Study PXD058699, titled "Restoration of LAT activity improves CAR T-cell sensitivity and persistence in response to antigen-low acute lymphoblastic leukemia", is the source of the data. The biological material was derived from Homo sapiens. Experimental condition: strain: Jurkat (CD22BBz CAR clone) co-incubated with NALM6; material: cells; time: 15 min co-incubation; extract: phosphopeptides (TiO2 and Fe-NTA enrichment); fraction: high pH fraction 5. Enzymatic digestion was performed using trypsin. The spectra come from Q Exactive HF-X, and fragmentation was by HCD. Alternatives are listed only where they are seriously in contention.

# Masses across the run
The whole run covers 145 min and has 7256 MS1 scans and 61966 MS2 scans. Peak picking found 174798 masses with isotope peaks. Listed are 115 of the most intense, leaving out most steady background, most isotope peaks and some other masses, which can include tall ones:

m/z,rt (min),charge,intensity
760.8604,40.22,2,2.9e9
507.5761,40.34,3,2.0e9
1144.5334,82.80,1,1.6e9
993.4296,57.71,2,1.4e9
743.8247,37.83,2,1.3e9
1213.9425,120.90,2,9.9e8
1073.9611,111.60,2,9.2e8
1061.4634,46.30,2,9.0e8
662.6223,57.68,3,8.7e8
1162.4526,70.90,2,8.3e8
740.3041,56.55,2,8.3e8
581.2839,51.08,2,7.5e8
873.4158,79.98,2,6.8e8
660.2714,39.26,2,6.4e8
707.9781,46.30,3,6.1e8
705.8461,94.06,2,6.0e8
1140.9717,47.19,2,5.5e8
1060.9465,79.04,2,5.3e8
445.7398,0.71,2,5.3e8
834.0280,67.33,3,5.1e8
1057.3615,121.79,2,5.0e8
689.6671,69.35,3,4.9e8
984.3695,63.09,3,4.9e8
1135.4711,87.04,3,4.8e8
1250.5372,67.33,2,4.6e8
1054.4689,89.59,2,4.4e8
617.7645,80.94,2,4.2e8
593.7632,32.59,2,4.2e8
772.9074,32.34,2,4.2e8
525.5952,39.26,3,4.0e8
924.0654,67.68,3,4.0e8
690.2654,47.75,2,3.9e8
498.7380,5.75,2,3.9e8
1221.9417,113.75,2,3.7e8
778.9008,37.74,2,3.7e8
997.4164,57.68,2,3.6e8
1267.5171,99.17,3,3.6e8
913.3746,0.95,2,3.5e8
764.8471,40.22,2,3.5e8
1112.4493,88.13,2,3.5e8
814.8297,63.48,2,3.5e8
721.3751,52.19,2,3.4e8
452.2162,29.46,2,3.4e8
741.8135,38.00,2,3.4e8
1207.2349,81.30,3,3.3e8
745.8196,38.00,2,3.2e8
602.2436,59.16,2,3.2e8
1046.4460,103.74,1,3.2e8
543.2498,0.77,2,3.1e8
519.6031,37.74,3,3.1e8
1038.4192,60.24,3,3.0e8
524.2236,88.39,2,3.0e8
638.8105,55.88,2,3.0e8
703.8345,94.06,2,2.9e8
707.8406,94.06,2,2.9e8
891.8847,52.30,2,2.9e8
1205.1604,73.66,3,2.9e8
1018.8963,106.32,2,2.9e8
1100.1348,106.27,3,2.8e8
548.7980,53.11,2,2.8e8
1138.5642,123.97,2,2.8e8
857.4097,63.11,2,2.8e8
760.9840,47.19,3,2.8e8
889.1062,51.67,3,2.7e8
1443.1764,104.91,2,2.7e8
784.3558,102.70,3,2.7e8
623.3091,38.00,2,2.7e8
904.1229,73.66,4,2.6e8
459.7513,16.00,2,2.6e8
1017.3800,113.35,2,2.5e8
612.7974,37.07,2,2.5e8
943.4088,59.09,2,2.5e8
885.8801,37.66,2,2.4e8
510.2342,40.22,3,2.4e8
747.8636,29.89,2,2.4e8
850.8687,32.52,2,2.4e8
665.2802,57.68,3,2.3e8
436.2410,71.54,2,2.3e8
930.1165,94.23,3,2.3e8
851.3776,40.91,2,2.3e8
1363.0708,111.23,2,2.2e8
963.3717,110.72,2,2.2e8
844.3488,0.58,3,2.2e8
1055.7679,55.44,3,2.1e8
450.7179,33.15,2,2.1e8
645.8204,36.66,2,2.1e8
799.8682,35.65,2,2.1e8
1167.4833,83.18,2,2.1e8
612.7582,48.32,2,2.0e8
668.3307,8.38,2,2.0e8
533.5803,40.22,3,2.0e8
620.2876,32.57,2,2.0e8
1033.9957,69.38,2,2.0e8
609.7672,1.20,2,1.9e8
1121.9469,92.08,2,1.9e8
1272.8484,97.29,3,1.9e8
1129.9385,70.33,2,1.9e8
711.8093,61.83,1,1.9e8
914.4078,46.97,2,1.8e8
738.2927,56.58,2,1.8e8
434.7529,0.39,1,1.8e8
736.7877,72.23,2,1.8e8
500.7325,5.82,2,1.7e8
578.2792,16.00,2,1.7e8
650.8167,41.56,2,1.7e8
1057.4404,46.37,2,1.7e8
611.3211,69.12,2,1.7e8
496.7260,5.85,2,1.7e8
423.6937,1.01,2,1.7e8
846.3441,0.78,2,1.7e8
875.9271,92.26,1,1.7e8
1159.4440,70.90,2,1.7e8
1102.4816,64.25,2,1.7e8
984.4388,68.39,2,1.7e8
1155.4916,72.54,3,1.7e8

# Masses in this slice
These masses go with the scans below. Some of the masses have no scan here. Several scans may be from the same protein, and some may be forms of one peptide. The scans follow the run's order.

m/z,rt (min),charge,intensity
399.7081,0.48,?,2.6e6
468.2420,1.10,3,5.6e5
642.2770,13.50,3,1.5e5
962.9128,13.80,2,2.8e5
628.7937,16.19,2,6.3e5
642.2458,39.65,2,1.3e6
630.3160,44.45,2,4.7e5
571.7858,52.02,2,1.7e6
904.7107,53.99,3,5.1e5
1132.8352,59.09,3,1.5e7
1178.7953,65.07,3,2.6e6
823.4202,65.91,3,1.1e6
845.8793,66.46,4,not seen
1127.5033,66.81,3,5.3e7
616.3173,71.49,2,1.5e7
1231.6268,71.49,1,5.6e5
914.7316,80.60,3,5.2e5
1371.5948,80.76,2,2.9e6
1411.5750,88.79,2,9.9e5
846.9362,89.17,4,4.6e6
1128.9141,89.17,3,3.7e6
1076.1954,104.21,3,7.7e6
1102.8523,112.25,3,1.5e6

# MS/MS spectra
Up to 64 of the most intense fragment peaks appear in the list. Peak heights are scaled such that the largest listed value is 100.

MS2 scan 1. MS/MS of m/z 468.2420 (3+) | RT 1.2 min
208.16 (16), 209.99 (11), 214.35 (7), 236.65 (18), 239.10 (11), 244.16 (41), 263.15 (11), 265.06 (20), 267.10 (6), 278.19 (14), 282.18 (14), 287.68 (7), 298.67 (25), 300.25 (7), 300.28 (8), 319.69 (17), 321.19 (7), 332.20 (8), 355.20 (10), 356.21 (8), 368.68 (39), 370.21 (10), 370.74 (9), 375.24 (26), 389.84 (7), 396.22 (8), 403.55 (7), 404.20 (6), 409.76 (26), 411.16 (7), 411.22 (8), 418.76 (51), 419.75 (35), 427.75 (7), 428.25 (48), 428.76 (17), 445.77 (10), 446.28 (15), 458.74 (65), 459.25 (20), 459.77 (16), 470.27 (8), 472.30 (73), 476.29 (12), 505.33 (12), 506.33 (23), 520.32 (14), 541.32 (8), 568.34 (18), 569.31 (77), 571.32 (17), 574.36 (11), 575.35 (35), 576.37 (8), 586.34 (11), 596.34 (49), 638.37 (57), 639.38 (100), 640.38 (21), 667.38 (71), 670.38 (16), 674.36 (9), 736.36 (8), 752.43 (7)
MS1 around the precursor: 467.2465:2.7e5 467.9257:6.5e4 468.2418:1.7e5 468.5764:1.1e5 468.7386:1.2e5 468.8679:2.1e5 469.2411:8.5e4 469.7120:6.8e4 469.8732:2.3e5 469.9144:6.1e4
Match: R(+6)HGAPAAPS(ph)PPPR(+6) [0.99]
Source protein: TBC1 domain family member 10B (TBC1D10B, Q4KMP7)
Fragment assignments:
| m/z | ion |
|---|---|
| 236.65 | y4^2 |
| 263.15 | b5^2 |
| 278.19 | y2 |
| 282.18 | b2-18 |
| 298.67 | b6^2 |
| 319.69 | y6-98^2 |
| 368.68 | y6^2 |
| 375.24 | y3 |
| 404.20 | y7^2 |
| 411.22 | b4-17 |
| 428.25 | b4 |
| 472.30 | y4 |
| 541.32 | y5-98 |
| 596.34 | b6 |
| 638.37 | y6-98 |
| 639.38 | a7 |
| 667.38 | b7 |
| 736.36 | y6 |

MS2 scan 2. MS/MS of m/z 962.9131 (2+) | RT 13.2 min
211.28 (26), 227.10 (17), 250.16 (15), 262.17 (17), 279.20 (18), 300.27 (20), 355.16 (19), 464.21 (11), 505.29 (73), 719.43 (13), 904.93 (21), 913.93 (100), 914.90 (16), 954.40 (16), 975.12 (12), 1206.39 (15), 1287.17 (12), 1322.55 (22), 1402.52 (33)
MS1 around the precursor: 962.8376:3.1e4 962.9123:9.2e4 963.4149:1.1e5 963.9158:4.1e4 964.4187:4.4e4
Match: SR(+6)S(ph)SNNDDEDLTPEQK(+4) [0.45]; else SR(+6)SS(ph)NNDDEDLTPEQK(+4) [0.35]; else another sequence or form [0.20]
Source protein: Isoform SEF2-1A of Transcription factor 4 (TCF4, P15884-2) (or a close relative)
Fragment assignments for the leading candidate:
| m/z | ion |
|---|---|
| 227.10 | internal PE |
| 250.16 | b2 |
| 262.17 | y2-17 |
| 279.20 | y2 |
| 355.16 | internal PEQ |
| 505.29 | y4 |
| 719.43 | y6 |
| 913.93 | precursor-98^2 |
| 954.40 | precursor-17^2 |
| 1206.39 | b10 |
| 1322.55 | b12-98 |
| 1402.52 | b12-18 |

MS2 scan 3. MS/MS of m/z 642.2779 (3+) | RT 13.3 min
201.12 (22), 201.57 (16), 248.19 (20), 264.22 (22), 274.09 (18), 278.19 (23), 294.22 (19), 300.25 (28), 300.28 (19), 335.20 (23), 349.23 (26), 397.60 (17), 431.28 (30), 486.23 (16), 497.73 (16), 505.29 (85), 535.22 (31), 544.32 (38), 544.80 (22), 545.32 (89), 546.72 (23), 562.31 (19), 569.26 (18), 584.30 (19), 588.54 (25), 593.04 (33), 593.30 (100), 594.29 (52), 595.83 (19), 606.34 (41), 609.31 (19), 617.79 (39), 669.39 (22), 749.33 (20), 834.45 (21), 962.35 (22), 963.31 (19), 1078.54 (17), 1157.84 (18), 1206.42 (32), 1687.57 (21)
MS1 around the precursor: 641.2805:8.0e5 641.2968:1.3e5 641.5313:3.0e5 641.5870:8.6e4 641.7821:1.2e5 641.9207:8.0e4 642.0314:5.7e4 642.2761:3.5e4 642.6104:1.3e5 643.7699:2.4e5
Match: SR(+6)SS(ph)NNDDEDLTPEQK(+4) [0.30]; else SR(+6)S(ph)SNNDDEDLTPEQK(+4) [0.30]; else S(ph)R(+6)SSNNDDEDLTPEQK(+4) [0.25]
Source protein: Isoform SEF2-1A of Transcription factor 4 (TCF4, P15884-2) (or a close relative)
Fragment assignments for the leading candidate:
| m/z | ion |
|---|---|
| 505.29 | y4 |
| 606.34 | y5 |
| 749.33 | b7-98 |
| 834.45 | y7 |
| 962.35 | b8 |
| 1078.54 | y9 |
| 1206.42 | b10 |

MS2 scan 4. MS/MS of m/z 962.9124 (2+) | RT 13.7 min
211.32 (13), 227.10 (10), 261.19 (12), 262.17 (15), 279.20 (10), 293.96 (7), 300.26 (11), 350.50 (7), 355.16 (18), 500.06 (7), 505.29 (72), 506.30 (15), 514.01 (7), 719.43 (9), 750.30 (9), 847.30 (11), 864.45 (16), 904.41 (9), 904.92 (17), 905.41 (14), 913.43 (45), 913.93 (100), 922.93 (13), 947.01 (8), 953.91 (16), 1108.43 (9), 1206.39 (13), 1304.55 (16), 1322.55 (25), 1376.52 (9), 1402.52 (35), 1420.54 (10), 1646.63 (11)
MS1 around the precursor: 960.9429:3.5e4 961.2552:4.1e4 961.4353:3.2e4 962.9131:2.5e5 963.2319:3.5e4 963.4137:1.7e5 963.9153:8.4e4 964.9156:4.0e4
Match: SR(+6)SS(ph)NNDDEDLTPEQK(+4) [0.40]; else SR(+6)S(ph)SNNDDEDLTPEQK(+4) [0.35]; else S(ph)R(+6)SSNNDDEDLTPEQK(+4) [0.10]
Source protein: Isoform SEF2-1A of Transcription factor 4 (TCF4, P15884-2) (or a close relative)
Fragment assignments for the leading candidate:
| m/z | ion |
|---|---|
| 227.10 | internal PE |
| 261.19 | y2-18 |
| 262.17 | y2-17 |
| 279.20 | y2 |
| 355.16 | internal PEQ |
| 505.29 | y4 |
| 719.43 | y6 |
| 750.30 | b13-18^2 |
| 847.30 | b7 |
| 913.93 | precursor-98^2 |
| 953.91 | precursor-18^2 |
| 1108.43 | b10-98 |
| 1322.55 | b12-98 |
| 1402.52 | b12-18 |
| 1420.54 | b12 |
| 1646.63 | b14 |

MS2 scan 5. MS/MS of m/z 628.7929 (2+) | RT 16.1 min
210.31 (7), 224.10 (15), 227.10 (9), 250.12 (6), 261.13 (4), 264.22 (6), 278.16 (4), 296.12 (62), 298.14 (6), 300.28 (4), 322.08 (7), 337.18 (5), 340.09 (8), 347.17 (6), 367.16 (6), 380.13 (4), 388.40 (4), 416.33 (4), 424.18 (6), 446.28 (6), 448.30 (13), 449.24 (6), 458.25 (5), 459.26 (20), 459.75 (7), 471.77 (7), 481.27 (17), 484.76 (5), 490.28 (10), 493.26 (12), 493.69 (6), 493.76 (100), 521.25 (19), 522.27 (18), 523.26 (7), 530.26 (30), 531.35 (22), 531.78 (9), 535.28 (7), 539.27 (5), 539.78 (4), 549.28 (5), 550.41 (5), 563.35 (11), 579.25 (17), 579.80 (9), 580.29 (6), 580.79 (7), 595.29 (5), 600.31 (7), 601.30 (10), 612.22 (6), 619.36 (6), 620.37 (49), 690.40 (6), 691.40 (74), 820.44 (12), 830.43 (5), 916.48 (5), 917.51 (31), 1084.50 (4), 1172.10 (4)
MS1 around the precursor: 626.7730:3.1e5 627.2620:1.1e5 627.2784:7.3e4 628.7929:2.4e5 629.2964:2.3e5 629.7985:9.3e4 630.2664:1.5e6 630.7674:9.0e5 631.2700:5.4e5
Match: ATS(ph)PEAGGGGGALK(+4) [0.98]
Source protein: Mitogen-activated protein kinase kinase kinase 1 (MAP3K1, Q13233)
Fragment assignments:
| m/z | ion |
|---|---|
| 227.10 | internal PE |
| 264.22 | y2 |
| 298.14 | internal PEA |
| 322.08 | b3-18 |
| 340.09 | b3 |
| 459.26 | y11^2 |
| 493.76 | y12-98^2 |
| 563.35 | y7 |
| 579.80 | precursor-98^2 |
| 620.37 | y8 |
| 691.40 | y9 |
| 820.44 | y10 |
| 917.51 | y11 |
| 1084.50 | y12 |

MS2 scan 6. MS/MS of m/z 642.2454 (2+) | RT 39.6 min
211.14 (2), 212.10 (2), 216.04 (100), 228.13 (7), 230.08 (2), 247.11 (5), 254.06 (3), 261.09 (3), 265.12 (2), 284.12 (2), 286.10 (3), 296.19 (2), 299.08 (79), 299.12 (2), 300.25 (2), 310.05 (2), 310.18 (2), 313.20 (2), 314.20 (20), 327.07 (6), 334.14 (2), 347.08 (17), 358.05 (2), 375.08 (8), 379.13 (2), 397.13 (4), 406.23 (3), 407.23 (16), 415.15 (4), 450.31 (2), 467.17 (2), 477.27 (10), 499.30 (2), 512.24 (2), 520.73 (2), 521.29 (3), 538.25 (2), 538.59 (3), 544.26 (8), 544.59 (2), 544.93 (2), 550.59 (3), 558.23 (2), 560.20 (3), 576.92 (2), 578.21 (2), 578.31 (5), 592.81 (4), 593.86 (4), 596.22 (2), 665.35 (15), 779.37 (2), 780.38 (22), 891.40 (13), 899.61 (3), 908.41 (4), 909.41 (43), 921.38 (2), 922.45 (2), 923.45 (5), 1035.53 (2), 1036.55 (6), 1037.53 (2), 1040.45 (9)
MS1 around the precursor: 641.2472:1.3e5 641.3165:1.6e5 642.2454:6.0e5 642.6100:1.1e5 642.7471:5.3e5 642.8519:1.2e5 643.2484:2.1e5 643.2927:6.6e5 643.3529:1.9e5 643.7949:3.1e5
Match: Y(ph)MEDSTYYK(+4) [0.99]
Source protein: Focal adhesion kinase 1 (PTK2, Q05397)
Fragment assignments:
| m/z | ion |
|---|---|
| 216.04 | a1 |
| 261.09 | internal ME |
| 265.12 | internal TY |
| 296.19 | y2-18 |
| 314.20 | y2 |
| 347.08 | a2 |
| 375.08 | b2 |
| 467.17 | internal DSTY |
| 477.27 | y3 |
| 520.73 | y8^2 |
| 578.31 | y4 |
| 665.35 | y5 |
| 780.38 | y6 |
| 891.40 | y7-18 |
| 909.41 | y7 |
| 1040.45 | y8 |

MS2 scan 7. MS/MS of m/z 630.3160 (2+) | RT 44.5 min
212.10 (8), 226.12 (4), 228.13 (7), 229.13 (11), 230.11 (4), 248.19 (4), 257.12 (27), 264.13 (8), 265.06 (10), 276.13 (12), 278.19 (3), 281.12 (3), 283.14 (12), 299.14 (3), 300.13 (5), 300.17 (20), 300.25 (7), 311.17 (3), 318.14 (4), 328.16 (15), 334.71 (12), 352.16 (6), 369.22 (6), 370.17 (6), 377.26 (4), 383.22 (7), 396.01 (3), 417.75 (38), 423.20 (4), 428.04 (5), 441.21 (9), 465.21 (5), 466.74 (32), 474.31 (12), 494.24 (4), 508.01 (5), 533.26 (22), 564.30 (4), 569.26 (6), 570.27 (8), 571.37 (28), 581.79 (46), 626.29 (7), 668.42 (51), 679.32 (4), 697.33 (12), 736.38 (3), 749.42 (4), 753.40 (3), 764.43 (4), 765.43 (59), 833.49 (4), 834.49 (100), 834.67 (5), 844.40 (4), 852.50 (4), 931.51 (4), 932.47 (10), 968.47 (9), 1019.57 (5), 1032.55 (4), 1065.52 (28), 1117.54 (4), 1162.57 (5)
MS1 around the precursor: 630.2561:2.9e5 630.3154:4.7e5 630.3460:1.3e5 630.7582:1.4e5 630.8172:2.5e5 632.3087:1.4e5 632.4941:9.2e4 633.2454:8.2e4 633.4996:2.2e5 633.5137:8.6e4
Match: AAGGAPS(ph)PPPPVR(+6) [0.99]
Source protein: TBC1 domain family member 10B (TBC1D10B, Q4KMP7)
Fragment assignments:
| m/z | ion |
|---|---|
| 226.12 | internal GAP |
| 229.13 | a4 |
| 257.12 | b4 |
| 265.06 | internal PS(ph) |
| 283.14 | internal GGAP |
| 300.17 | a5 |
| 328.16 | b5 |
| 334.71 | y6^2 |
| 369.22 | y7-98^2 |
| 377.26 | y3 |
| 417.75 | y8-98^2 |
| 466.74 | y8^2 |
| 474.31 | y4 |
| 494.24 | b7-98 |
| 571.37 | y5 |
| 668.42 | y6 |
| 834.49 | y8-98 |
| 932.47 | y8 |
| 1019.57 | y11-98 |
| 1117.54 | y11 |

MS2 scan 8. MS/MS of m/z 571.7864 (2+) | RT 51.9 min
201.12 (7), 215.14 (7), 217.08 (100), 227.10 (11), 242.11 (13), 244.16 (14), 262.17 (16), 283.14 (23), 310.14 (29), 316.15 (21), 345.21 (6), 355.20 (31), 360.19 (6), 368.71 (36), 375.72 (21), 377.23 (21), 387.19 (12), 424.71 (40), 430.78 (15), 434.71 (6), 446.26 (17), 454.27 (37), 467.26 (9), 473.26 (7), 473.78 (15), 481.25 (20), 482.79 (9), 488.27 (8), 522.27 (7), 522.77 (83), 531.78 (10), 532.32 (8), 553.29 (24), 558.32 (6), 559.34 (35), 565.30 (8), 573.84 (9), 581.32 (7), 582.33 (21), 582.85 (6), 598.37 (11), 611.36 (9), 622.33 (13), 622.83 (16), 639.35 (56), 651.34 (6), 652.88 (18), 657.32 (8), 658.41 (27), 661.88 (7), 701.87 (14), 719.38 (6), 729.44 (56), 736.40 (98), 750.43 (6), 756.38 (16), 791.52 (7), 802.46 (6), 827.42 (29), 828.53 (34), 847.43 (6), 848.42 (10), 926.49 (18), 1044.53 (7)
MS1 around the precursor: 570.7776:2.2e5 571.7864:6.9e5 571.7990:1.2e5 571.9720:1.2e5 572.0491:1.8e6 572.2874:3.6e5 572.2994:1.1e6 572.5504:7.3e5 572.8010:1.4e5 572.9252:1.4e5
Match: SEVAVLS(ph)PEK(+4) [0.99]
Source protein: Mitogen-activated protein kinase kinase kinase 1 (MAP3K1, Q13233)
Fragment assignments:
| m/z | ion |
|---|---|
| 217.08 | b2 |
| 262.17 | y2-18 |
| 316.15 | b3 |
| 377.23 | y3 |
| 387.19 | b4 |
| 446.26 | y4-98 |
| 559.34 | y5-98 |
| 657.32 | y5 |
| 658.41 | y6-98 |
| 729.44 | y7-98 |
| 756.38 | y6 |
| 827.42 | y7 |
| 926.49 | y8 |

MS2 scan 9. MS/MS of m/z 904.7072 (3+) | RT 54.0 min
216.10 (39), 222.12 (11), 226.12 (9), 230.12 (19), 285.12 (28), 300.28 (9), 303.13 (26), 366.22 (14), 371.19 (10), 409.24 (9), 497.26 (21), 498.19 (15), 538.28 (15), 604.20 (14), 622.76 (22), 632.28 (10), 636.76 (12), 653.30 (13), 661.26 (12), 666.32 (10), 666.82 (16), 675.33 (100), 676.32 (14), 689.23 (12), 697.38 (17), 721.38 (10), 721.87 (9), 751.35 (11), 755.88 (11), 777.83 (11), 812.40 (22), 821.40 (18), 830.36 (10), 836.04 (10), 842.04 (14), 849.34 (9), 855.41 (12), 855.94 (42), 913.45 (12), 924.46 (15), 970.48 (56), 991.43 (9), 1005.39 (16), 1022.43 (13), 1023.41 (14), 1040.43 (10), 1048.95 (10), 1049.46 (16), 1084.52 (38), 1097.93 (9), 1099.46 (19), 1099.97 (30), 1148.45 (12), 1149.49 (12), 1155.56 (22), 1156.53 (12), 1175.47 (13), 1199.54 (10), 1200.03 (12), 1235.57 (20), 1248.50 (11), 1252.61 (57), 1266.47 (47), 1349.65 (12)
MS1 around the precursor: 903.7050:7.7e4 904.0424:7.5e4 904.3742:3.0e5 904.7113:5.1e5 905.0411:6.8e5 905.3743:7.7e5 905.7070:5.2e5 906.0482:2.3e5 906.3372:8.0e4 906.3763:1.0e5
Match: S(ph)GTNHYSTSSC(cam)TPPANGTDSIMANR(+6) [0.40]; else SGTNHYS(ph)TSSC(cam)TPPANGTDSIMANR(+6) [0.20]; else SGTNHYSTSSC(cam)T(ph)PPANGTDSIMANR(+6) [0.10]; else SGT(ph)NHYSTSSC(cam)TPPANGTDSIMANR(+6) [0.05]; else another sequence or form [0.25]
Source protein: Isoform SEF2-1A of Transcription factor 4 (TCF4, P15884-2) (or a close relative), if the peptide is right
Fragment assignments for the leading candidate:
| m/z | ion |
|---|---|
| 366.22 | y3 |
| 497.26 | y4 |
| 666.32 | y13-18^2 |
| 666.82 | y13-17^2 |
| 675.33 | y13^2 |
| 697.38 | y6 |
| 812.40 | y7 |
| 913.45 | y8 |
| 970.48 | y9 |
| 1084.52 | y10 |
| 1155.56 | y11 |
| 1235.57 | y12-17 |
| 1252.61 | y12 |
| 1266.47 | b24^2 |
| 1349.65 | y13 |

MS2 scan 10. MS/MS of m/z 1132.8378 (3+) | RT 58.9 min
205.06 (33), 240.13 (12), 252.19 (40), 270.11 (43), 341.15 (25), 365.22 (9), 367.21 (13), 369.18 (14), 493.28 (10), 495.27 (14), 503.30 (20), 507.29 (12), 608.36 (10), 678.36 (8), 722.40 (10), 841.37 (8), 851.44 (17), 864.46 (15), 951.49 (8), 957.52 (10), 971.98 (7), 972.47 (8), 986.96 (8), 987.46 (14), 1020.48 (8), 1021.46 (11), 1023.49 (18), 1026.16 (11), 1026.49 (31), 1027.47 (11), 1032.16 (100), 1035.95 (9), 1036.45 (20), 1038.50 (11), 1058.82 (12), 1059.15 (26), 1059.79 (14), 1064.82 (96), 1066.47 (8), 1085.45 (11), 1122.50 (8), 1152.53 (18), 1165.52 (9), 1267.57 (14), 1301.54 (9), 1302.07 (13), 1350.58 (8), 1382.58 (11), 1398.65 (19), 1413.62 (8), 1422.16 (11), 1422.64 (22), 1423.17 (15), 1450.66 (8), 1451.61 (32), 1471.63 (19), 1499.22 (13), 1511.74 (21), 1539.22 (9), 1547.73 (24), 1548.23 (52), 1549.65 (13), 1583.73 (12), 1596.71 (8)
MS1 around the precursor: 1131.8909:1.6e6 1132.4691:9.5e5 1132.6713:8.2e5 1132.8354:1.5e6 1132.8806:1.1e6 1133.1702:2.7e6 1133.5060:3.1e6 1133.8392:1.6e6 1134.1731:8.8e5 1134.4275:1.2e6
Match: GM(ox)PPGLQGQSVSSGSSEIK(+4)S(ph)DDEGDENLQDTK(+4) [0.70]; else GM(ox)PPGLQGQSVS(ph)SGSSEIK(+4)SDDEGDENLQDTK(+4) [0.05]; else GM(ox)PPGLQGQS(ph)VSSGSSEIK(+4)SDDEGDENLQDTK(+4) [0.05]; else GM(ox)PPGLQGQSVSSGSS(ph)EIK(+4)SDDEGDENLQDTK(+4) [0.05]
Source protein: Isoform SEF2-1A of Transcription factor 4 (TCF4, P15884-2) (or a close relative)
Fragment assignments for the leading candidate:
| m/z | ion |
|---|---|
| 205.06 | b2 |
| 252.19 | y2 |
| 365.22 | internal PPGL |
| 367.21 | y3 |
| 493.28 | internal PPGLQ |
| 495.27 | y4 |
| 608.36 | y5 |
| 722.40 | y6 |
| 851.44 | y7 |
| 1023.49 | y9 |
| 1064.82 | y30^3 |
| 1152.53 | y10 |
| 1267.57 | y11 |
| 1350.58 | y25^2 |
| 1382.58 | y12 |
| 1422.16 | y27-98^2 |
| 1451.61 | b28^2 |
| 1499.22 | y29-98^2 |
| 1547.73 | y30-98^2 |
| 1548.23 | y30-98^2+i |
| 1583.73 | y14-98 |
| 1596.71 | y30^2 |

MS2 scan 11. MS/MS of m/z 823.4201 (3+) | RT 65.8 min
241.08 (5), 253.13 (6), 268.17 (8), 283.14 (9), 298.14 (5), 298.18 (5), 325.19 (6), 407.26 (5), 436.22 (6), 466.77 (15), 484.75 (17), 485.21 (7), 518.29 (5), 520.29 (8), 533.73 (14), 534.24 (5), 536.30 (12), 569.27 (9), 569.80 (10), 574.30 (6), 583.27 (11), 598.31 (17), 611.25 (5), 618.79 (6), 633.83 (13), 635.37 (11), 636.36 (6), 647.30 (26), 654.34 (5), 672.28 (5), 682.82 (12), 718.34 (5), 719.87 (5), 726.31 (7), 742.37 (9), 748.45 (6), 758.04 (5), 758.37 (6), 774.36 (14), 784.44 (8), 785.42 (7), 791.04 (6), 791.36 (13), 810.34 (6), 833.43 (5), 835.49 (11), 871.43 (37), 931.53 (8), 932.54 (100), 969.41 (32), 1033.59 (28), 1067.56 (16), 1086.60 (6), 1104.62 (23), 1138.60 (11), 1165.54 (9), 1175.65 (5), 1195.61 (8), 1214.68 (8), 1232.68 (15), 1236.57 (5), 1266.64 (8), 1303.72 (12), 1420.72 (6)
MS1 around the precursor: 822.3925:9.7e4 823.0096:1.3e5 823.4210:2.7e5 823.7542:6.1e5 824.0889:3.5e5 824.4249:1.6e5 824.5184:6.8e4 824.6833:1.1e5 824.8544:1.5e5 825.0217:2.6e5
Match: NS(ph)VER(+6)PAEPVAGAATPSLVEQQK(+4) [0.99]
Source protein: Death-inducer obliterator 1 (DIDO1, Q9BTC0)
Fragment assignments:
| m/z | ion |
|---|---|
| 268.17 | internal PVA |
| 283.14 | b3-98 |
| 298.14 | internal PAE |
| 298.18 | internal PSL |
| 325.19 | internal PVAG |
| 407.26 | y3 |
| 436.22 | b8-98^2 |
| 466.77 | y8^2 |
| 484.75 | b9-98^2 |
| 485.21 | b8^2 |
| 518.29 | y4-18 |
| 533.73 | b9^2 |
| 536.30 | y4 |
| 569.80 | b11-98^2 |
| 574.30 | b5-98 |
| 583.27 | b10^2 |
| 598.31 | b12-98^2 |
| 618.79 | b11^2 |
| 633.83 | b13-98^2 |
| 635.37 | y5 |
| 647.30 | b12^2 |
| 654.34 | internal PSLVEQ |
| 672.28 | b5 |
| 682.82 | b13^2 |
| 718.34 | b14^2 |
| 719.87 | b15-98^2 |
| 748.45 | y6 |
| 835.49 | y7 |
| 871.43 | b8-98 |
| 932.54 | y8 |
| 969.41 | b8 |
| 1033.59 | y9 |
| 1067.56 | b10-98 |
| 1086.60 | y10-18 |
| 1104.62 | y10 |
| 1138.60 | b11-98 |
| 1165.54 | b10 |
| 1175.65 | y11 |
| 1195.61 | b12-98 |
| 1214.68 | y12-18 |
| 1232.68 | y12 |
| 1236.57 | b11 |
| 1266.64 | b13-98 |
| 1303.72 | y13 |

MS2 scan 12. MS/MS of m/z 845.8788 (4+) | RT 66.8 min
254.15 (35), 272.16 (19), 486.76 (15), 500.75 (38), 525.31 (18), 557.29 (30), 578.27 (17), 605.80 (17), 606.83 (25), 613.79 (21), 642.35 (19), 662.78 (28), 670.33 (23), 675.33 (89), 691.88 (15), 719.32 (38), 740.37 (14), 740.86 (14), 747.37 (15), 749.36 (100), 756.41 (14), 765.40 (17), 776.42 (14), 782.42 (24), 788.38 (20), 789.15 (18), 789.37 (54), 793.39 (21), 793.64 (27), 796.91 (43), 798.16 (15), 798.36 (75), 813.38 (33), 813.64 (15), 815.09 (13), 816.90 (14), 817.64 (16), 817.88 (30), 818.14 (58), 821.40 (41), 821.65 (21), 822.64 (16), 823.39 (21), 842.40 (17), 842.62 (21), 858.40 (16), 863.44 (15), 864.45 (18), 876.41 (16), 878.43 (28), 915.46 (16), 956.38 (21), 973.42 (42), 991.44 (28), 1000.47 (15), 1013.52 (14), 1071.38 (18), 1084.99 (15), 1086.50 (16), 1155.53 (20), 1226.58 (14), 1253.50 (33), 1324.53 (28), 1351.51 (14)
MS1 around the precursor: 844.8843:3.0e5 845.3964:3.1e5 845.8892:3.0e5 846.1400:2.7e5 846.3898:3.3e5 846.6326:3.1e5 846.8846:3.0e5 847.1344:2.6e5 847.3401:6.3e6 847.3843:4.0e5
Match: unidentified

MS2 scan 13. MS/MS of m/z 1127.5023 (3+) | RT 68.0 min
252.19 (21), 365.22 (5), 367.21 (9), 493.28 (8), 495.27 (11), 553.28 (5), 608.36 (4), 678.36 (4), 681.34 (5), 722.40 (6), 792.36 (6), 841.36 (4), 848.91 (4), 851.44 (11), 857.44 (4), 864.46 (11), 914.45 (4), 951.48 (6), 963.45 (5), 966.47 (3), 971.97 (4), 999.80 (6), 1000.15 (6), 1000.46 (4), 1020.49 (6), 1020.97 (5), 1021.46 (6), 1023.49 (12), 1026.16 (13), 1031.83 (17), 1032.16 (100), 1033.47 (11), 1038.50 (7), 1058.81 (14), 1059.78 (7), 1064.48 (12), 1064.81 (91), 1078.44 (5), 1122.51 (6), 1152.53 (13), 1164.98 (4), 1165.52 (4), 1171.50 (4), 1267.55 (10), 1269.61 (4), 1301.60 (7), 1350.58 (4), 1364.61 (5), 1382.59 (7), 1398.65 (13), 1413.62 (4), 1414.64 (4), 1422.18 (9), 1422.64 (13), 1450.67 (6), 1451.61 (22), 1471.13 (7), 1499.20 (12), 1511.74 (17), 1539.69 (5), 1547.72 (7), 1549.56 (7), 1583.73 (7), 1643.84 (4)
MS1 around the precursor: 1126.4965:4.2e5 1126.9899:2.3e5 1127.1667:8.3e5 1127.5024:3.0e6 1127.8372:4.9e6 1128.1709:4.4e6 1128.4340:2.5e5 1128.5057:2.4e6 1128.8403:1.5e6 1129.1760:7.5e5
Match: GMPPGLQGQSVSSGSSEIK(+4)S(ph)DDEGDENLQDTK(+4) [0.99]
Source protein: Isoform SEF2-1A of Transcription factor 4 (TCF4, P15884-2) (or a close relative)
Fragment assignments:
| m/z | ion |
|---|---|
| 252.19 | y2 |
| 365.22 | internal PPGL |
| 367.21 | y3 |
| 493.28 | internal PPGLQ |
| 495.27 | y4 |
| 553.28 | b6 |
| 608.36 | y5 |
| 681.34 | b7 |
| 722.40 | y6 |
| 792.36 | y14-98^2 |
| 841.36 | y14^2 |
| 848.91 | y15-98^2 |
| 851.44 | y7 |
| 966.47 | y8 |
| 1000.46 | y18-98^2 |
| 1023.49 | y9 |
| 1064.81 | y30^3 |
| 1122.51 | b12-17 |
| 1152.53 | y10 |
| 1164.98 | y21^2 |
| 1267.55 | y11 |
| 1301.60 | y25-98^2 |
| 1350.58 | y25^2 |
| 1382.59 | y12 |
| 1422.18 | y27-98^2 |
| 1450.67 | y28-98^2 |
| 1451.61 | y13-98 |
| 1499.20 | y29-98^2 |
| 1539.69 | y29-17^2 |
| 1547.72 | y30-98^2 |
| 1549.56 | y13 |
| 1583.73 | y14-98 |

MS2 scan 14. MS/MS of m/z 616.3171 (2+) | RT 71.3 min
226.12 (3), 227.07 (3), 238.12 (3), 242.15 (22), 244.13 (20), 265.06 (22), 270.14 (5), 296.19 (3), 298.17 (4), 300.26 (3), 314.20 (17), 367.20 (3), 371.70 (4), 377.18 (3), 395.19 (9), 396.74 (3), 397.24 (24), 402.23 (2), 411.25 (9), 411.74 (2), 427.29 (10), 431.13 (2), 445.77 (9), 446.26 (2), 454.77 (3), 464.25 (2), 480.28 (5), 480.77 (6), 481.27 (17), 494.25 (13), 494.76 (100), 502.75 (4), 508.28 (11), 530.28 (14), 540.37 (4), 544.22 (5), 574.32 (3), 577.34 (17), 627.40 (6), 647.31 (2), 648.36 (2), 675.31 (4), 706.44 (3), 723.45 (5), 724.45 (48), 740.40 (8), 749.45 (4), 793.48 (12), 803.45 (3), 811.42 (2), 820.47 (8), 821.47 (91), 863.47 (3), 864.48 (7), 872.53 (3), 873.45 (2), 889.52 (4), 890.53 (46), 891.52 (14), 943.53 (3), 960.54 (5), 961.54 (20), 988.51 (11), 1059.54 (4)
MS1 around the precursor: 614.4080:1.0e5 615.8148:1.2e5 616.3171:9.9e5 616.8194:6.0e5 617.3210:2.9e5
Match: TAAPS(ph)PSLLYK(+4) [0.99]
Source protein: Death-inducer obliterator 1 (DIDO1, Q9BTC0)
Fragment assignments:
| m/z | ion |
|---|---|
| 226.12 | b3-18 |
| 244.13 | b3 |
| 265.06 | internal PS(ph) |
| 296.19 | y2-18 |
| 298.17 | internal PSL |
| 314.20 | y2 |
| 397.24 | y7-98^2 |
| 427.29 | y3 |
| 445.77 | y8-98^2 |
| 494.76 | y8^2 |
| 530.28 | y9^2 |
| 540.37 | y4 |
| 574.32 | internal PSLLY |
| 627.40 | y5 |
| 675.31 | internal PS(ph)PSLL |
| 706.44 | y6-18 |
| 724.45 | y6 |
| 793.48 | y7-98 |
| 873.45 | y7-18 |
| 890.53 | y8-98 |
| 988.51 | y8 |
| 1059.54 | y9 |

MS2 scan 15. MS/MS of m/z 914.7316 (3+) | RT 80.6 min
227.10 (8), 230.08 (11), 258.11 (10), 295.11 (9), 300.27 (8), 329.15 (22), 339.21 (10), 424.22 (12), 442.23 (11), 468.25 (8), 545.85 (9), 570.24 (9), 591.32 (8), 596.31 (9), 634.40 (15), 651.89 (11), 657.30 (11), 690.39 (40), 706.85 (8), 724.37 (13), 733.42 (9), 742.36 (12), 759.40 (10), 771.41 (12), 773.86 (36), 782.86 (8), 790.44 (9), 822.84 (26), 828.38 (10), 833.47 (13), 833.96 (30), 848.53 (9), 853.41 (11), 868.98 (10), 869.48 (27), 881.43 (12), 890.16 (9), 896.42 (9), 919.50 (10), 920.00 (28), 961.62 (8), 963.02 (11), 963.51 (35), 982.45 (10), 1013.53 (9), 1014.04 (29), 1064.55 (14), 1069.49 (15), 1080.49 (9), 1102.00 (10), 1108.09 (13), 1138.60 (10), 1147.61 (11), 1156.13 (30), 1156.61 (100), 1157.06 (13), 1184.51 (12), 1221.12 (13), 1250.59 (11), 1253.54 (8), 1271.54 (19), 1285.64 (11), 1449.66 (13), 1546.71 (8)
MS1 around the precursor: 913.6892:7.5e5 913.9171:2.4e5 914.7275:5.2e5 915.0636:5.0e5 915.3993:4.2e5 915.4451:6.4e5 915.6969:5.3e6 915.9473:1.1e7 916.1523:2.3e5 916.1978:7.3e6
Match: QEAIPDLEDSPPVS(ph)DSEEQQESAR(+6) [0.85]; else QEAIPDLEDS(ph)PPVSDSEEQQESAR(+6) [0.15]
Source protein: Death-inducer obliterator 1 (DIDO1, Q9BTC0)
Fragment assignments for the leading candidate:
| m/z | ion |
|---|---|
| 258.11 | b2 |
| 329.15 | b3 |
| 339.21 | y3 |
| 424.22 | b4-18 |
| 442.23 | b4 |
| 468.25 | y4 |
| 570.24 | internal PDLED |
| 596.31 | y5 |
| 724.37 | y6 |
| 773.86 | y14-98^2 |
| 822.84 | y14^2 |
| 853.41 | y7 |
| 982.45 | y8 |
| 1069.49 | y9 |
| 1080.49 | b10-18 |
| 1102.00 | y20-98^2 |
| 1184.51 | y10 |
| 1253.54 | y11-98 |
| 1449.66 | y13-98 |
| 1546.71 | y14-98 |

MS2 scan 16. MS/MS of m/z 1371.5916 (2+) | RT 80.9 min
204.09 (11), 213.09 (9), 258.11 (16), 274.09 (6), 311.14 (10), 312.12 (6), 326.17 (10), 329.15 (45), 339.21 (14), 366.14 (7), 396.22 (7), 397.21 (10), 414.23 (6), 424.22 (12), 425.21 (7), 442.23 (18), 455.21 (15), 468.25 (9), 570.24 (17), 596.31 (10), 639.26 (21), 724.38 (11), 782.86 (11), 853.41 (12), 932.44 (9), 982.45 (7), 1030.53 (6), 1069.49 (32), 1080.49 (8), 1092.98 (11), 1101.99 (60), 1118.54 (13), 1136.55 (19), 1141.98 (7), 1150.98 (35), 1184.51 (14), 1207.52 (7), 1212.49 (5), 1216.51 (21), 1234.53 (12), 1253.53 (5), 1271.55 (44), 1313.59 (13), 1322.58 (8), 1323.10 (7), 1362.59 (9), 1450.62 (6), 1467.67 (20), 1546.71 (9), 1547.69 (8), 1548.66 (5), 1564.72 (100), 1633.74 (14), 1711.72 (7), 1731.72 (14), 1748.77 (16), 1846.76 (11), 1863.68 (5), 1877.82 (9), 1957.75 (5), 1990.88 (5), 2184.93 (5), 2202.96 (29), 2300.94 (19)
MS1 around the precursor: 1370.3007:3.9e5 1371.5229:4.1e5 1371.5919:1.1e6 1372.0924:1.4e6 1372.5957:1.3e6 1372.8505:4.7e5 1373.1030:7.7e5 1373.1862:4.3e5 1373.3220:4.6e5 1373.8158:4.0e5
The same neutral mass as scan 15, in a different charge state and at about the same time. A modification may sit on another residue here, which would move the fragments between the two sites. Recurring here: scan 15's b4, y3, y4, y5, y7, y8, y9 and y10.
Match: QEAIPDLEDS(ph)PPVSDSEEQQESAR(+6) [0.99]
Source protein: Death-inducer obliterator 1 (DIDO1, Q9BTC0)
Fragment assignments:
| m/z | ion |
|---|---|
| 213.09 | internal PD |
| 258.11 | b2 |
| 311.14 | b3-18 |
| 312.12 | b3-17 |
| 326.17 | internal IPD |
| 329.15 | b3 |
| 339.21 | y3 |
| 397.21 | internal AIPD |
| 414.23 | a4 |
| 424.22 | b4-18 |
| 425.21 | b4-17 |
| 442.23 | b4 |
| 455.21 | internal PDLE |
| 468.25 | y4 |
| 570.24 | internal PDLED |
| 596.31 | y5 |
| 782.86 | y14^2 |
| 853.41 | y7 |
| 982.45 | y8 |
| 1069.49 | y9 |
| 1080.49 | b10-98 |
| 1101.99 | y20-98^2 |
| 1141.98 | y20-18^2 |
| 1150.98 | y20^2 |
| 1184.51 | y10 |
| 1207.52 | y21^2 |
| 1234.53 | y22-17^2 |
| 1253.53 | y11-18 |
| 1271.55 | y11 |
| 1362.59 | precursor-18^2 |
| 1467.67 | y13 |
| 1546.71 | y14-18 |
| 1547.69 | y14-17 |
| 1564.72 | y14 |
| 1633.74 | y15-98 |
| 1731.72 | y15 |
| 1748.77 | y16-98 |
| 1846.76 | y16 |
| 1877.82 | y17-98 |
| 1990.88 | y18-98 |
| 2202.96 | y20-98 |
| 2300.94 | y20 |

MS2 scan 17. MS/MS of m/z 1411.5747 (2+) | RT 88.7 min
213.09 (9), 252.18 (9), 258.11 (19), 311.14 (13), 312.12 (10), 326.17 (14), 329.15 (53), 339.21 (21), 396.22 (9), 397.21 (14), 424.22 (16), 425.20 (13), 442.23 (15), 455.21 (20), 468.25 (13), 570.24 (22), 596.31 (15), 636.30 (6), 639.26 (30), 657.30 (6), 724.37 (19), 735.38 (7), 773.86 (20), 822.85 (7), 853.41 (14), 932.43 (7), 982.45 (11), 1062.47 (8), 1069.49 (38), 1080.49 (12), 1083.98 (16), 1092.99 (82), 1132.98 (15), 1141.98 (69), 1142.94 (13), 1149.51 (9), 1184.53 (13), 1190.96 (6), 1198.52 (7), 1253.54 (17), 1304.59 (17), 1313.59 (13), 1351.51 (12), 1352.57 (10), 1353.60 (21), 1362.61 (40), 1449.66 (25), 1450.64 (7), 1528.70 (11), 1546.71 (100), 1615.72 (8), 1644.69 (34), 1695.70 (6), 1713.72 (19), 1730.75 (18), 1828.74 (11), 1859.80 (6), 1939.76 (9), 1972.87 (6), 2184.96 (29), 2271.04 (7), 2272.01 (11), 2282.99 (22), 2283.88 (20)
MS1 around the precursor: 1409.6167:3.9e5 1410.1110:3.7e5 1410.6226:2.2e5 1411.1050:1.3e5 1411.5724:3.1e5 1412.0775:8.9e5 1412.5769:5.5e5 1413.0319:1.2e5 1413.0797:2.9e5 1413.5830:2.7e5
Relative to scan 15, this peptide measures about 79.96 Da heavier. The peaks in common include scan 15's y3, y4, y5, y6, y7, y8, y9 and y14^2.
Match: QEAIPDLEDS(ph)PPVS(ph)DSEEQQESAR(+6) [0.99]
Source protein: Death-inducer obliterator 1 (DIDO1, Q9BTC0)
Fragment assignments:
| m/z | ion |
|---|---|
| 213.09 | internal PD |
| 252.18 | y2 |
| 258.11 | b2 |
| 311.14 | b3-18 |
| 312.12 | b3-17 |
| 326.17 | internal IPD |
| 329.15 | b3 |
| 339.21 | y3 |
| 397.21 | internal AIPD |
| 424.22 | b4-18 |
| 425.20 | b4-17 |
| 442.23 | b4 |
| 455.21 | internal PDLE |
| 468.25 | y4 |
| 570.24 | internal PDLED |
| 596.31 | y5 |
| 636.30 | b6-18 |
| 724.37 | y6 |
| 773.86 | y14-98^2 |
| 822.85 | y14^2 |
| 853.41 | y7 |
| 982.45 | y8 |
| 1069.49 | y9 |
| 1080.49 | b10-98 |
| 1141.98 | y20-98^2 |
| 1190.96 | y20^2 |
| 1198.52 | y21-98^2 |
| 1253.54 | y11-98 |
| 1351.51 | y11 |
| 1449.66 | y13-98 |
| 1546.71 | y14-98 |
| 1644.69 | y14 |
| 1828.74 | y16-98 |
| 2283.88 | y19 |

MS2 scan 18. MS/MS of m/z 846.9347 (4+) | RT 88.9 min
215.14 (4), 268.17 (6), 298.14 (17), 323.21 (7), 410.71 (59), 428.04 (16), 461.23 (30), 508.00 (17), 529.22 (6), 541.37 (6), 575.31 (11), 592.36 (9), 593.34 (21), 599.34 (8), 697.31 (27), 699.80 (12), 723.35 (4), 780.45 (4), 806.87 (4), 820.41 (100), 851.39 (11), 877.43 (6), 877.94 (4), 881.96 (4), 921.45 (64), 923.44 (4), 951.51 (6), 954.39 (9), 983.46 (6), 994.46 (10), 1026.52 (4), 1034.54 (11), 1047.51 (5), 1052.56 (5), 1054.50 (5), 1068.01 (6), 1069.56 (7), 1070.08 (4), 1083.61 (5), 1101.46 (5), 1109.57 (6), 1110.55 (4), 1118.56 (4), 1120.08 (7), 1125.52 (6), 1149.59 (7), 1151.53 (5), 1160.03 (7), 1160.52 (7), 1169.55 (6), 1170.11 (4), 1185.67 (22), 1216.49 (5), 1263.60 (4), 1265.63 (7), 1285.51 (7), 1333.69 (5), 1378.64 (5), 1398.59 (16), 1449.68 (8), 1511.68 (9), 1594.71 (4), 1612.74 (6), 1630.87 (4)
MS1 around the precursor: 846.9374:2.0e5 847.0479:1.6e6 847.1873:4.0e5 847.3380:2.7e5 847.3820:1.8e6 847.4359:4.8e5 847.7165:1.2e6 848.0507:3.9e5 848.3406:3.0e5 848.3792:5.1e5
Match: R(+6)AS(ph)AGPAPGPVVTAEGLHPSLPSPTGNSTPLGSSK(+4) [0.90]
Source protein: TBC1 domain family member 10B (TBC1D10B, Q4KMP7)
Fragment assignments:
| m/z | ion |
|---|---|
| 529.22 | b5 |
| 575.31 | y12^2 |
| 592.36 | y6 |
| 599.34 | b7-98 |
| 697.31 | b7 |
| 780.45 | y8 |
| 851.39 | b9 |
| 877.94 | b18^2 |
| 951.51 | y10 |
| 1026.52 | b21^2 |
| 1034.54 | y11-18 |
| 1047.51 | b11 |
| 1052.56 | y11 |
| 1069.56 | y22^2 |
| 1109.57 | b23-18^2 |
| 1118.56 | b23^2 |
| 1120.08 | y23^2 |
| 1149.59 | y12 |
| 1333.69 | y14 |
| 1630.87 | y17 |

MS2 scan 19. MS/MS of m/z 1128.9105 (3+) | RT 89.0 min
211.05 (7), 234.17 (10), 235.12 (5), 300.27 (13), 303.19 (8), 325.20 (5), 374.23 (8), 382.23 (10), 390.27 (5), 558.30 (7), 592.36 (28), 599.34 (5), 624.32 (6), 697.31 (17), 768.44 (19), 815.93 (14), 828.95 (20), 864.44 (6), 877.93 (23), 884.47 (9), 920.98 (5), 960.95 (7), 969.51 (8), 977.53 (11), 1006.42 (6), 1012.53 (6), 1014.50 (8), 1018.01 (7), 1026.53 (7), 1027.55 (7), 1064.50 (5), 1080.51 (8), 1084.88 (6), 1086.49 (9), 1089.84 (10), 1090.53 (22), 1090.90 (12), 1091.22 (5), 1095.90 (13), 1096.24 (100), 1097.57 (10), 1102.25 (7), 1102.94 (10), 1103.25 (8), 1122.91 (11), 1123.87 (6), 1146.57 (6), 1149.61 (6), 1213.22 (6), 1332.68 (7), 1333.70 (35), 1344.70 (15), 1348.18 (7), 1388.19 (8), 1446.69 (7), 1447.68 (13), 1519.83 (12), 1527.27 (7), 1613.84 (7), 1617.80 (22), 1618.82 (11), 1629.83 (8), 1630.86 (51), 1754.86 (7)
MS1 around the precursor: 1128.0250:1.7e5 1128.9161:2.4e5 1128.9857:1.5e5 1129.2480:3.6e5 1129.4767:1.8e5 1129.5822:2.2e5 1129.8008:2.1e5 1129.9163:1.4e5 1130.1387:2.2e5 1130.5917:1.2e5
The same neutral mass as scan 18, in a different charge state and at about the same time. The peaks in common include that scan's b7, b18^2, b21^2, y6, y12, y14 and y17.
Match: R(+6)AS(ph)AGPAPGPVVTAEGLHPSLPSPTGNSTPLGSSK(+4) [0.90]
Source protein: TBC1 domain family member 10B (TBC1D10B, Q4KMP7)
Fragment assignments:
| m/z | ion |
|---|---|
| 234.17 | b2 |
| 303.19 | b3-98 |
| 325.20 | y3 |
| 374.23 | b4-98 |
| 382.23 | y4 |
| 592.36 | y6 |
| 599.34 | b7-98 |
| 624.32 | b13^2 |
| 697.31 | b7 |
| 815.93 | y17^2 |
| 828.95 | b18-98^2 |
| 877.93 | b18^2 |
| 884.47 | y18^2 |
| 920.98 | b20-98^2 |
| 969.51 | y20^2 |
| 977.53 | b21-98^2 |
| 1018.01 | b21-17^2 |
| 1026.53 | b21^2 |
| 1096.24 | precursor-98^3 |
| 1122.91 | precursor-18^3 |
| 1146.57 | b12 |
| 1149.61 | y12 |
| 1333.70 | y14 |
| 1344.70 | y28^2 |
| 1348.18 | b29-98^2 |
| 1388.19 | b29-18^2 |
| 1447.68 | b15 |
| 1519.83 | b17-98 |
| 1527.27 | y33-98^2 |
| 1613.84 | y17-17 |
| 1617.80 | b17 |
| 1630.86 | y17 |
| 1754.86 | b18 |

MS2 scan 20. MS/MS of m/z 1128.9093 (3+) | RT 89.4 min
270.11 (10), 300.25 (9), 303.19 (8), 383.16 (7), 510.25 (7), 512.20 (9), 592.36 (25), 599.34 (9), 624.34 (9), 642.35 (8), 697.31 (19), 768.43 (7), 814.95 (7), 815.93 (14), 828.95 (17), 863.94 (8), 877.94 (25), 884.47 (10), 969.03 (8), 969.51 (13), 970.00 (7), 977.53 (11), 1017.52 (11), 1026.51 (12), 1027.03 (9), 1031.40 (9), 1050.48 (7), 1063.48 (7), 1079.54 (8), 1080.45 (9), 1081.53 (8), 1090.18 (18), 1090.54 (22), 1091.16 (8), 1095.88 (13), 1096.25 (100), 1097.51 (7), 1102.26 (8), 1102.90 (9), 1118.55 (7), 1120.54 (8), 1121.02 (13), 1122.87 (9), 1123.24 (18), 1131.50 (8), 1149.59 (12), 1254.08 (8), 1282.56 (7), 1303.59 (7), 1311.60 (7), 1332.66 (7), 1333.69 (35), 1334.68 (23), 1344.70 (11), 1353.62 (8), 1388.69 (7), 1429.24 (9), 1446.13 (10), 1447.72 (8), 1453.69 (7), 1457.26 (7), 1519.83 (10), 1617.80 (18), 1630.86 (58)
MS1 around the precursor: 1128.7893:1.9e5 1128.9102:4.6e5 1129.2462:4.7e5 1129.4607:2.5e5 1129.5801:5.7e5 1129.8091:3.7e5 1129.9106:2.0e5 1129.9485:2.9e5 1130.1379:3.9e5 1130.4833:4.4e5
Same precursor as scan 19 and at about the same time. The peaks in common include that scan's y6, y12, y14, y17, y17^2, y18^2, y20^2 and y28^2.
Match: R(+6)AS(ph)AGPAPGPVVTAEGLHPSLPSPTGNSTPLGSSK(+4) [0.90]
Source protein: TBC1 domain family member 10B (TBC1D10B, Q4KMP7)
Fragment assignments:
| m/z | ion |
|---|---|
| 303.19 | b3-98 |
| 383.16 | b3-18 |
| 512.20 | b5-17 |
| 592.36 | y6 |
| 599.34 | b7-98 |
| 697.31 | b7 |
| 815.93 | y17^2 |
| 828.95 | b18-98^2 |
| 877.94 | b18^2 |
| 884.47 | y18^2 |
| 969.51 | y20^2 |
| 977.53 | b21-98^2 |
| 1017.52 | b21-18^2 |
| 1026.51 | b21^2 |
| 1096.25 | precursor-98^3 |
| 1118.55 | b23^2 |
| 1123.24 | precursor-17^3 |
| 1149.59 | y12 |
| 1333.69 | y14 |
| 1344.70 | y28^2 |
| 1388.69 | b29-17^2 |
| 1447.72 | b15 |
| 1457.26 | y31^2 |
| 1519.83 | b17-98 |
| 1617.80 | b17 |
| 1630.86 | y17 |

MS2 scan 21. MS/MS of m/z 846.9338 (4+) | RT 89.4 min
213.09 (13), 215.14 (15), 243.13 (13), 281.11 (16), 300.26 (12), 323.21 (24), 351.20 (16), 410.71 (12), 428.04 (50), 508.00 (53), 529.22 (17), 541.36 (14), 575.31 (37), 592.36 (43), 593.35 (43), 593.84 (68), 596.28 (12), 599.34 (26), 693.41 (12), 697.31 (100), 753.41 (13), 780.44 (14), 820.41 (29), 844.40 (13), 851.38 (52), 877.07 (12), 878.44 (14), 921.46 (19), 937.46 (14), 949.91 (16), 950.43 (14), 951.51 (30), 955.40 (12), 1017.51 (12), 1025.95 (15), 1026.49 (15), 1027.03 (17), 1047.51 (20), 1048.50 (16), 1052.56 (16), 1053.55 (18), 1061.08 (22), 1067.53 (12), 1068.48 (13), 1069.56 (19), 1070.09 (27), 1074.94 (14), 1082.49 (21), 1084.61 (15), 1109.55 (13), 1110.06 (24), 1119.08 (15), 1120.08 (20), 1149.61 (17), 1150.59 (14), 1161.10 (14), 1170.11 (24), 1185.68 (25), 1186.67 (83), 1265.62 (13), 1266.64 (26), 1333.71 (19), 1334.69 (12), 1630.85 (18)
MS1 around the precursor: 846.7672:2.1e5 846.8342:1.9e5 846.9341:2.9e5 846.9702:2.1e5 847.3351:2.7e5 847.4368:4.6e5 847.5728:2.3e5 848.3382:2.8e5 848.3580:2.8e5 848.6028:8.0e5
The same neutral mass as scan 20, at another charge and at about the same time. Shared peaks include that scan's b7, y6, y12 and y17.
Match: R(+6)AS(ph)AGPAPGPVVTAEGLHPSLPSPTGNSTPLGSSK(+4) [0.90]
Source protein: TBC1 domain family member 10B (TBC1D10B, Q4KMP7)
Fragment assignments:
| m/z | ion |
|---|---|
| 351.20 | internal PGPV |
| 529.22 | b5 |
| 575.31 | y12^2 |
| 592.36 | y6 |
| 599.34 | b7-98 |
| 693.41 | y7 |
| 697.31 | b7 |
| 753.41 | b9-98 |
| 780.44 | y8 |
| 851.38 | b9 |
| 951.51 | y10 |
| 1017.51 | b21-18^2 |
| 1047.51 | b11 |
| 1052.56 | y11 |
| 1069.56 | y22^2 |
| 1109.55 | b23-18^2 |
| 1110.06 | b23-17^2 |
| 1120.08 | y23^2 |
| 1149.61 | y12 |
| 1161.10 | y24-17^2 |
| 1630.85 | y17 |

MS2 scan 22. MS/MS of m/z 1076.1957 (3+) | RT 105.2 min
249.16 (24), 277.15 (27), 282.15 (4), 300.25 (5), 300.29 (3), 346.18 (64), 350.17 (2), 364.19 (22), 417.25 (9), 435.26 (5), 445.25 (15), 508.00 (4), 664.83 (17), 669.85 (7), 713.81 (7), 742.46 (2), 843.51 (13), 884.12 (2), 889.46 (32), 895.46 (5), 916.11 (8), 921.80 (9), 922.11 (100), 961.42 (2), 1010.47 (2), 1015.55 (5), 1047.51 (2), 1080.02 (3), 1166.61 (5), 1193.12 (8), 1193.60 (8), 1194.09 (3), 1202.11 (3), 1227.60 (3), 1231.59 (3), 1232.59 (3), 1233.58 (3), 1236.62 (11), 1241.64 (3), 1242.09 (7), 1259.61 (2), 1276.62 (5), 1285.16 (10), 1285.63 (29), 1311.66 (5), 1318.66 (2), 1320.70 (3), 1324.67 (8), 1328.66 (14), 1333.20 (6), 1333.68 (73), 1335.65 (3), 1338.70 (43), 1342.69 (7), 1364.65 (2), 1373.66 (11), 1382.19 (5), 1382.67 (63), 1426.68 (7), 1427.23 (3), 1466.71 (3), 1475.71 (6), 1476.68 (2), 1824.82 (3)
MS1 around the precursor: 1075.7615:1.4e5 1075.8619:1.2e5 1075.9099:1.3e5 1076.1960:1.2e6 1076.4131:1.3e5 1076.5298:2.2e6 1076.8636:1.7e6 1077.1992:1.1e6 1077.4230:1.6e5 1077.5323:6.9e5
Match: YLSVPPSPNISTSESR(+6)S(ph)PPEGDTTLFLSR(+6) [0.45]; else YLSVPPSPNISTSES(ph)R(+6)SPPEGDTTLFLSR(+6) [0.15]; else YLSVPPSPNIS(ph)TSESR(+6)SPPEGDTTLFLSR(+6) [0.10]; else YLSVPPSPNISTS(ph)ESR(+6)SPPEGDTTLFLSR(+6) [0.10]; else another sequence or form [0.20]
Source protein: Death-inducer obliterator 1 (DIDO1, Q9BTC0)
Fragment assignments for the leading candidate:
| m/z | ion |
|---|---|
| 249.16 | a2 |
| 277.15 | b2 |
| 282.15 | internal PPS |
| 346.18 | b3-18 |
| 364.19 | b3 |
| 445.25 | b4-18 |
| 669.85 | y12^2 |
| 742.46 | y6 |
| 843.51 | y7 |
| 1015.55 | y9 |
| 1080.02 | y19^2 |
| 1193.12 | y22-98^2 |
| 1194.09 | b23-98^2 |
| 1233.58 | y22-17^2 |
| 1236.62 | y23-98^2 |
| 1241.64 | y11 |
| 1242.09 | y22^2 |
| 1276.62 | y23-18^2 |
| 1285.16 | y24-98^2 |
| 1285.63 | y23^2 |
| 1320.70 | y12-18 |
| 1333.68 | y25-98^2 |
| 1338.70 | y12 |
| 1373.66 | y25-18^2 |
| 1382.67 | y25^2 |
| 1466.71 | y27-18^2 |
| 1475.71 | y27^2 |

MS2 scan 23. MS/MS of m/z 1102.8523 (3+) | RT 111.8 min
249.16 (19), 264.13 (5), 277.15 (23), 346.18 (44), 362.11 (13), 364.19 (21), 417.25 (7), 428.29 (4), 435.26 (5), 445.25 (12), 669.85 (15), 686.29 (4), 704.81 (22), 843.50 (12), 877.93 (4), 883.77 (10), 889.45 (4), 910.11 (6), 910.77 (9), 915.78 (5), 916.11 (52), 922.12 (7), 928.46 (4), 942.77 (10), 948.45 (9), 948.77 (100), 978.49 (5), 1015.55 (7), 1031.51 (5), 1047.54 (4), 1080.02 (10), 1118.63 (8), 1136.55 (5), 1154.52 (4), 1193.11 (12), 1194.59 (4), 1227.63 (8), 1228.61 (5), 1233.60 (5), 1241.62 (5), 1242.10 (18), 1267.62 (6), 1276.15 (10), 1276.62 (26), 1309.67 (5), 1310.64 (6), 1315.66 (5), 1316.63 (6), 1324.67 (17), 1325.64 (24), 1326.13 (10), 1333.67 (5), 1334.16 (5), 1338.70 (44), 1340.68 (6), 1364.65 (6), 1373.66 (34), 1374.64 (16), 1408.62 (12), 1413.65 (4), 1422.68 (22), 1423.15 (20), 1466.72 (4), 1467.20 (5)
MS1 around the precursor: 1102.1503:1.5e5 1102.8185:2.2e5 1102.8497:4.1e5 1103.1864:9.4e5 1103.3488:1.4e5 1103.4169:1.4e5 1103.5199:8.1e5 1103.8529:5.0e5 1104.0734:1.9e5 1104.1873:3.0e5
Match: YLSVPPS(ph)PNISTSESR(+6)S(ph)PPEGDTTLFLSR(+6) [0.55]; else YLSVPPS(ph)PNISTSES(ph)R(+6)SPPEGDTTLFLSR(+6) [0.25]; else another sequence or form [0.20]
Source protein: Death-inducer obliterator 1 (DIDO1, Q9BTC0), if the peptide is right
Fragment assignments for the leading candidate:
| m/z | ion |
|---|---|
| 249.16 | a2 |
| 277.15 | b2 |
| 346.18 | b3-18 |
| 362.11 | internal PPS(ph) |
| 364.19 | b3 |
| 445.25 | b4-18 |
| 669.85 | y12^2 |
| 686.29 | internal PPS(ph)PNI |
| 843.50 | y7 |
| 877.93 | y15^2 |
| 1015.55 | y9 |
| 1080.02 | y19^2 |
| 1136.55 | y20^2 |
| 1193.11 | y22-98^2 |
| 1242.10 | y22^2 |
| 1276.62 | y23-98^2 |
| 1338.70 | y12 |
| 1373.66 | y25-98^2 |
| 1413.65 | y25-18^2 |
| 1466.72 | y27-98^2 |

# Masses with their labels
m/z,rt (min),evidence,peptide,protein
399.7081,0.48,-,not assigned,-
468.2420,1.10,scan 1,R(+6)HGAPAAPS(ph)PPPR(+6),TBC1D10B
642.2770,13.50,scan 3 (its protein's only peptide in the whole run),SR(+6)SS(ph)NNDDEDLTPEQK(+4) (site uncertain),TCF4 (or a close relative) (rests on one peptide)
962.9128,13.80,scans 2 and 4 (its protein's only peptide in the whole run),SR(+6)S(ph)SNNDDEDLTPEQK(+4) (site uncertain),TCF4 (or a close relative) (rests on one peptide)
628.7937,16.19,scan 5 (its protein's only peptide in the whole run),ATS(ph)PEAGGGGGALK(+4),MAP3K1 (rests on one peptide)
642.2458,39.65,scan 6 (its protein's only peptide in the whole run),Y(ph)MEDSTYYK(+4),PTK2 (rests on one peptide)
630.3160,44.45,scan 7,AAGGAPS(ph)PPPPVR(+6),TBC1D10B
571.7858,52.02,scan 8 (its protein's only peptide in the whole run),SEVAVLS(ph)PEK(+4),MAP3K1 (rests on one peptide)
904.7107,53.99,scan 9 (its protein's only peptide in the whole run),S(ph)GTNHYSTSSC(cam)TPPANGTDSIMANR(+6) (only a guess),"TCF4 (or a close relative), if the peptide is right (rests on one peptide)"
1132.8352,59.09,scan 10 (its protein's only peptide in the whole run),GM(ox)PPGLQGQSVSSGSSEIK(+4)S(ph)DDEGDENLQDTK(+4) (site uncertain),TCF4 (or a close relative) (rests on one peptide)
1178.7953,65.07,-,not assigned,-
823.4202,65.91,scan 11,NS(ph)VER(+6)PAEPVAGAATPSLVEQQK(+4),DIDO1
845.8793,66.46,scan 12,not assigned,-
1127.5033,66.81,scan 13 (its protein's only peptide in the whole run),GMPPGLQGQSVSSGSSEIK(+4)S(ph)DDEGDENLQDTK(+4),TCF4 (or a close relative) (rests on one peptide)
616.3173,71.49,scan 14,TAAPS(ph)PSLLYK(+4),DIDO1
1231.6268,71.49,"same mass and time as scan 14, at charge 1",TAAPS(ph)PSLLYK(+4),DIDO1
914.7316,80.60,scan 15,QEAIPDLEDSPPVS(ph)DSEEQQESAR(+6) (site uncertain),DIDO1
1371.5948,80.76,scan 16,QEAIPDLEDS(ph)PPVSDSEEQQESAR(+6),DIDO1
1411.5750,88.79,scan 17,QEAIPDLEDS(ph)PPVS(ph)DSEEQQESAR(+6),DIDO1
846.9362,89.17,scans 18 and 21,R(+6)AS(ph)AGPAPGPVVTAEGLHPSLPSPTGNSTPLGSSK(+4),TBC1D10B
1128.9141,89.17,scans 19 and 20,R(+6)AS(ph)AGPAPGPVVTAEGLHPSLPSPTGNSTPLGSSK(+4),TBC1D10B
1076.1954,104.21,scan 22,YLSVPPSPNISTSESR(+6)S(ph)PPEGDTTLFLSR(+6) (site uncertain),DIDO1
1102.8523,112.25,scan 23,YLSVPPS(ph)PNISTSESR(+6)S(ph)PPEGDTTLFLSR(+6) (uncertain),"DIDO1, if the peptide is right"

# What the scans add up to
- Scans 1, 7, 18, 19, 20 and 21: 3 peptides of TBC1 domain family member 10B (TBC1D10B, Q4KMP7). These scans cover residues 14-26 and 672-719 of its 808 residues.
- Scans 2, 3, 4, 10 and 13: 2 peptides of Isoform SEF2-1A of Transcription factor 4 (TCF4, P15884-2). These scans cover residues 336-367 and 387-402 of its 511 residues. Each could also come from a close relative. Scan 9 may belong here too.
- Scans 5 and 8: 2 peptides of Mitogen-activated protein kinase kinase kinase 1 (MAP3K1, Q13233). These scans cover residues 19-32 and 1151-1160 of its 1512 residues.
- Scans 11, 14, 15, 16, 17 and 22: 4 peptides of Death-inducer obliterator 1 (DIDO1, Q9BTC0). These scans cover residues 519-529, 796-819, 1024-1052 and 1455-1477 of its 2240 residues. Scan 23 may belong here too.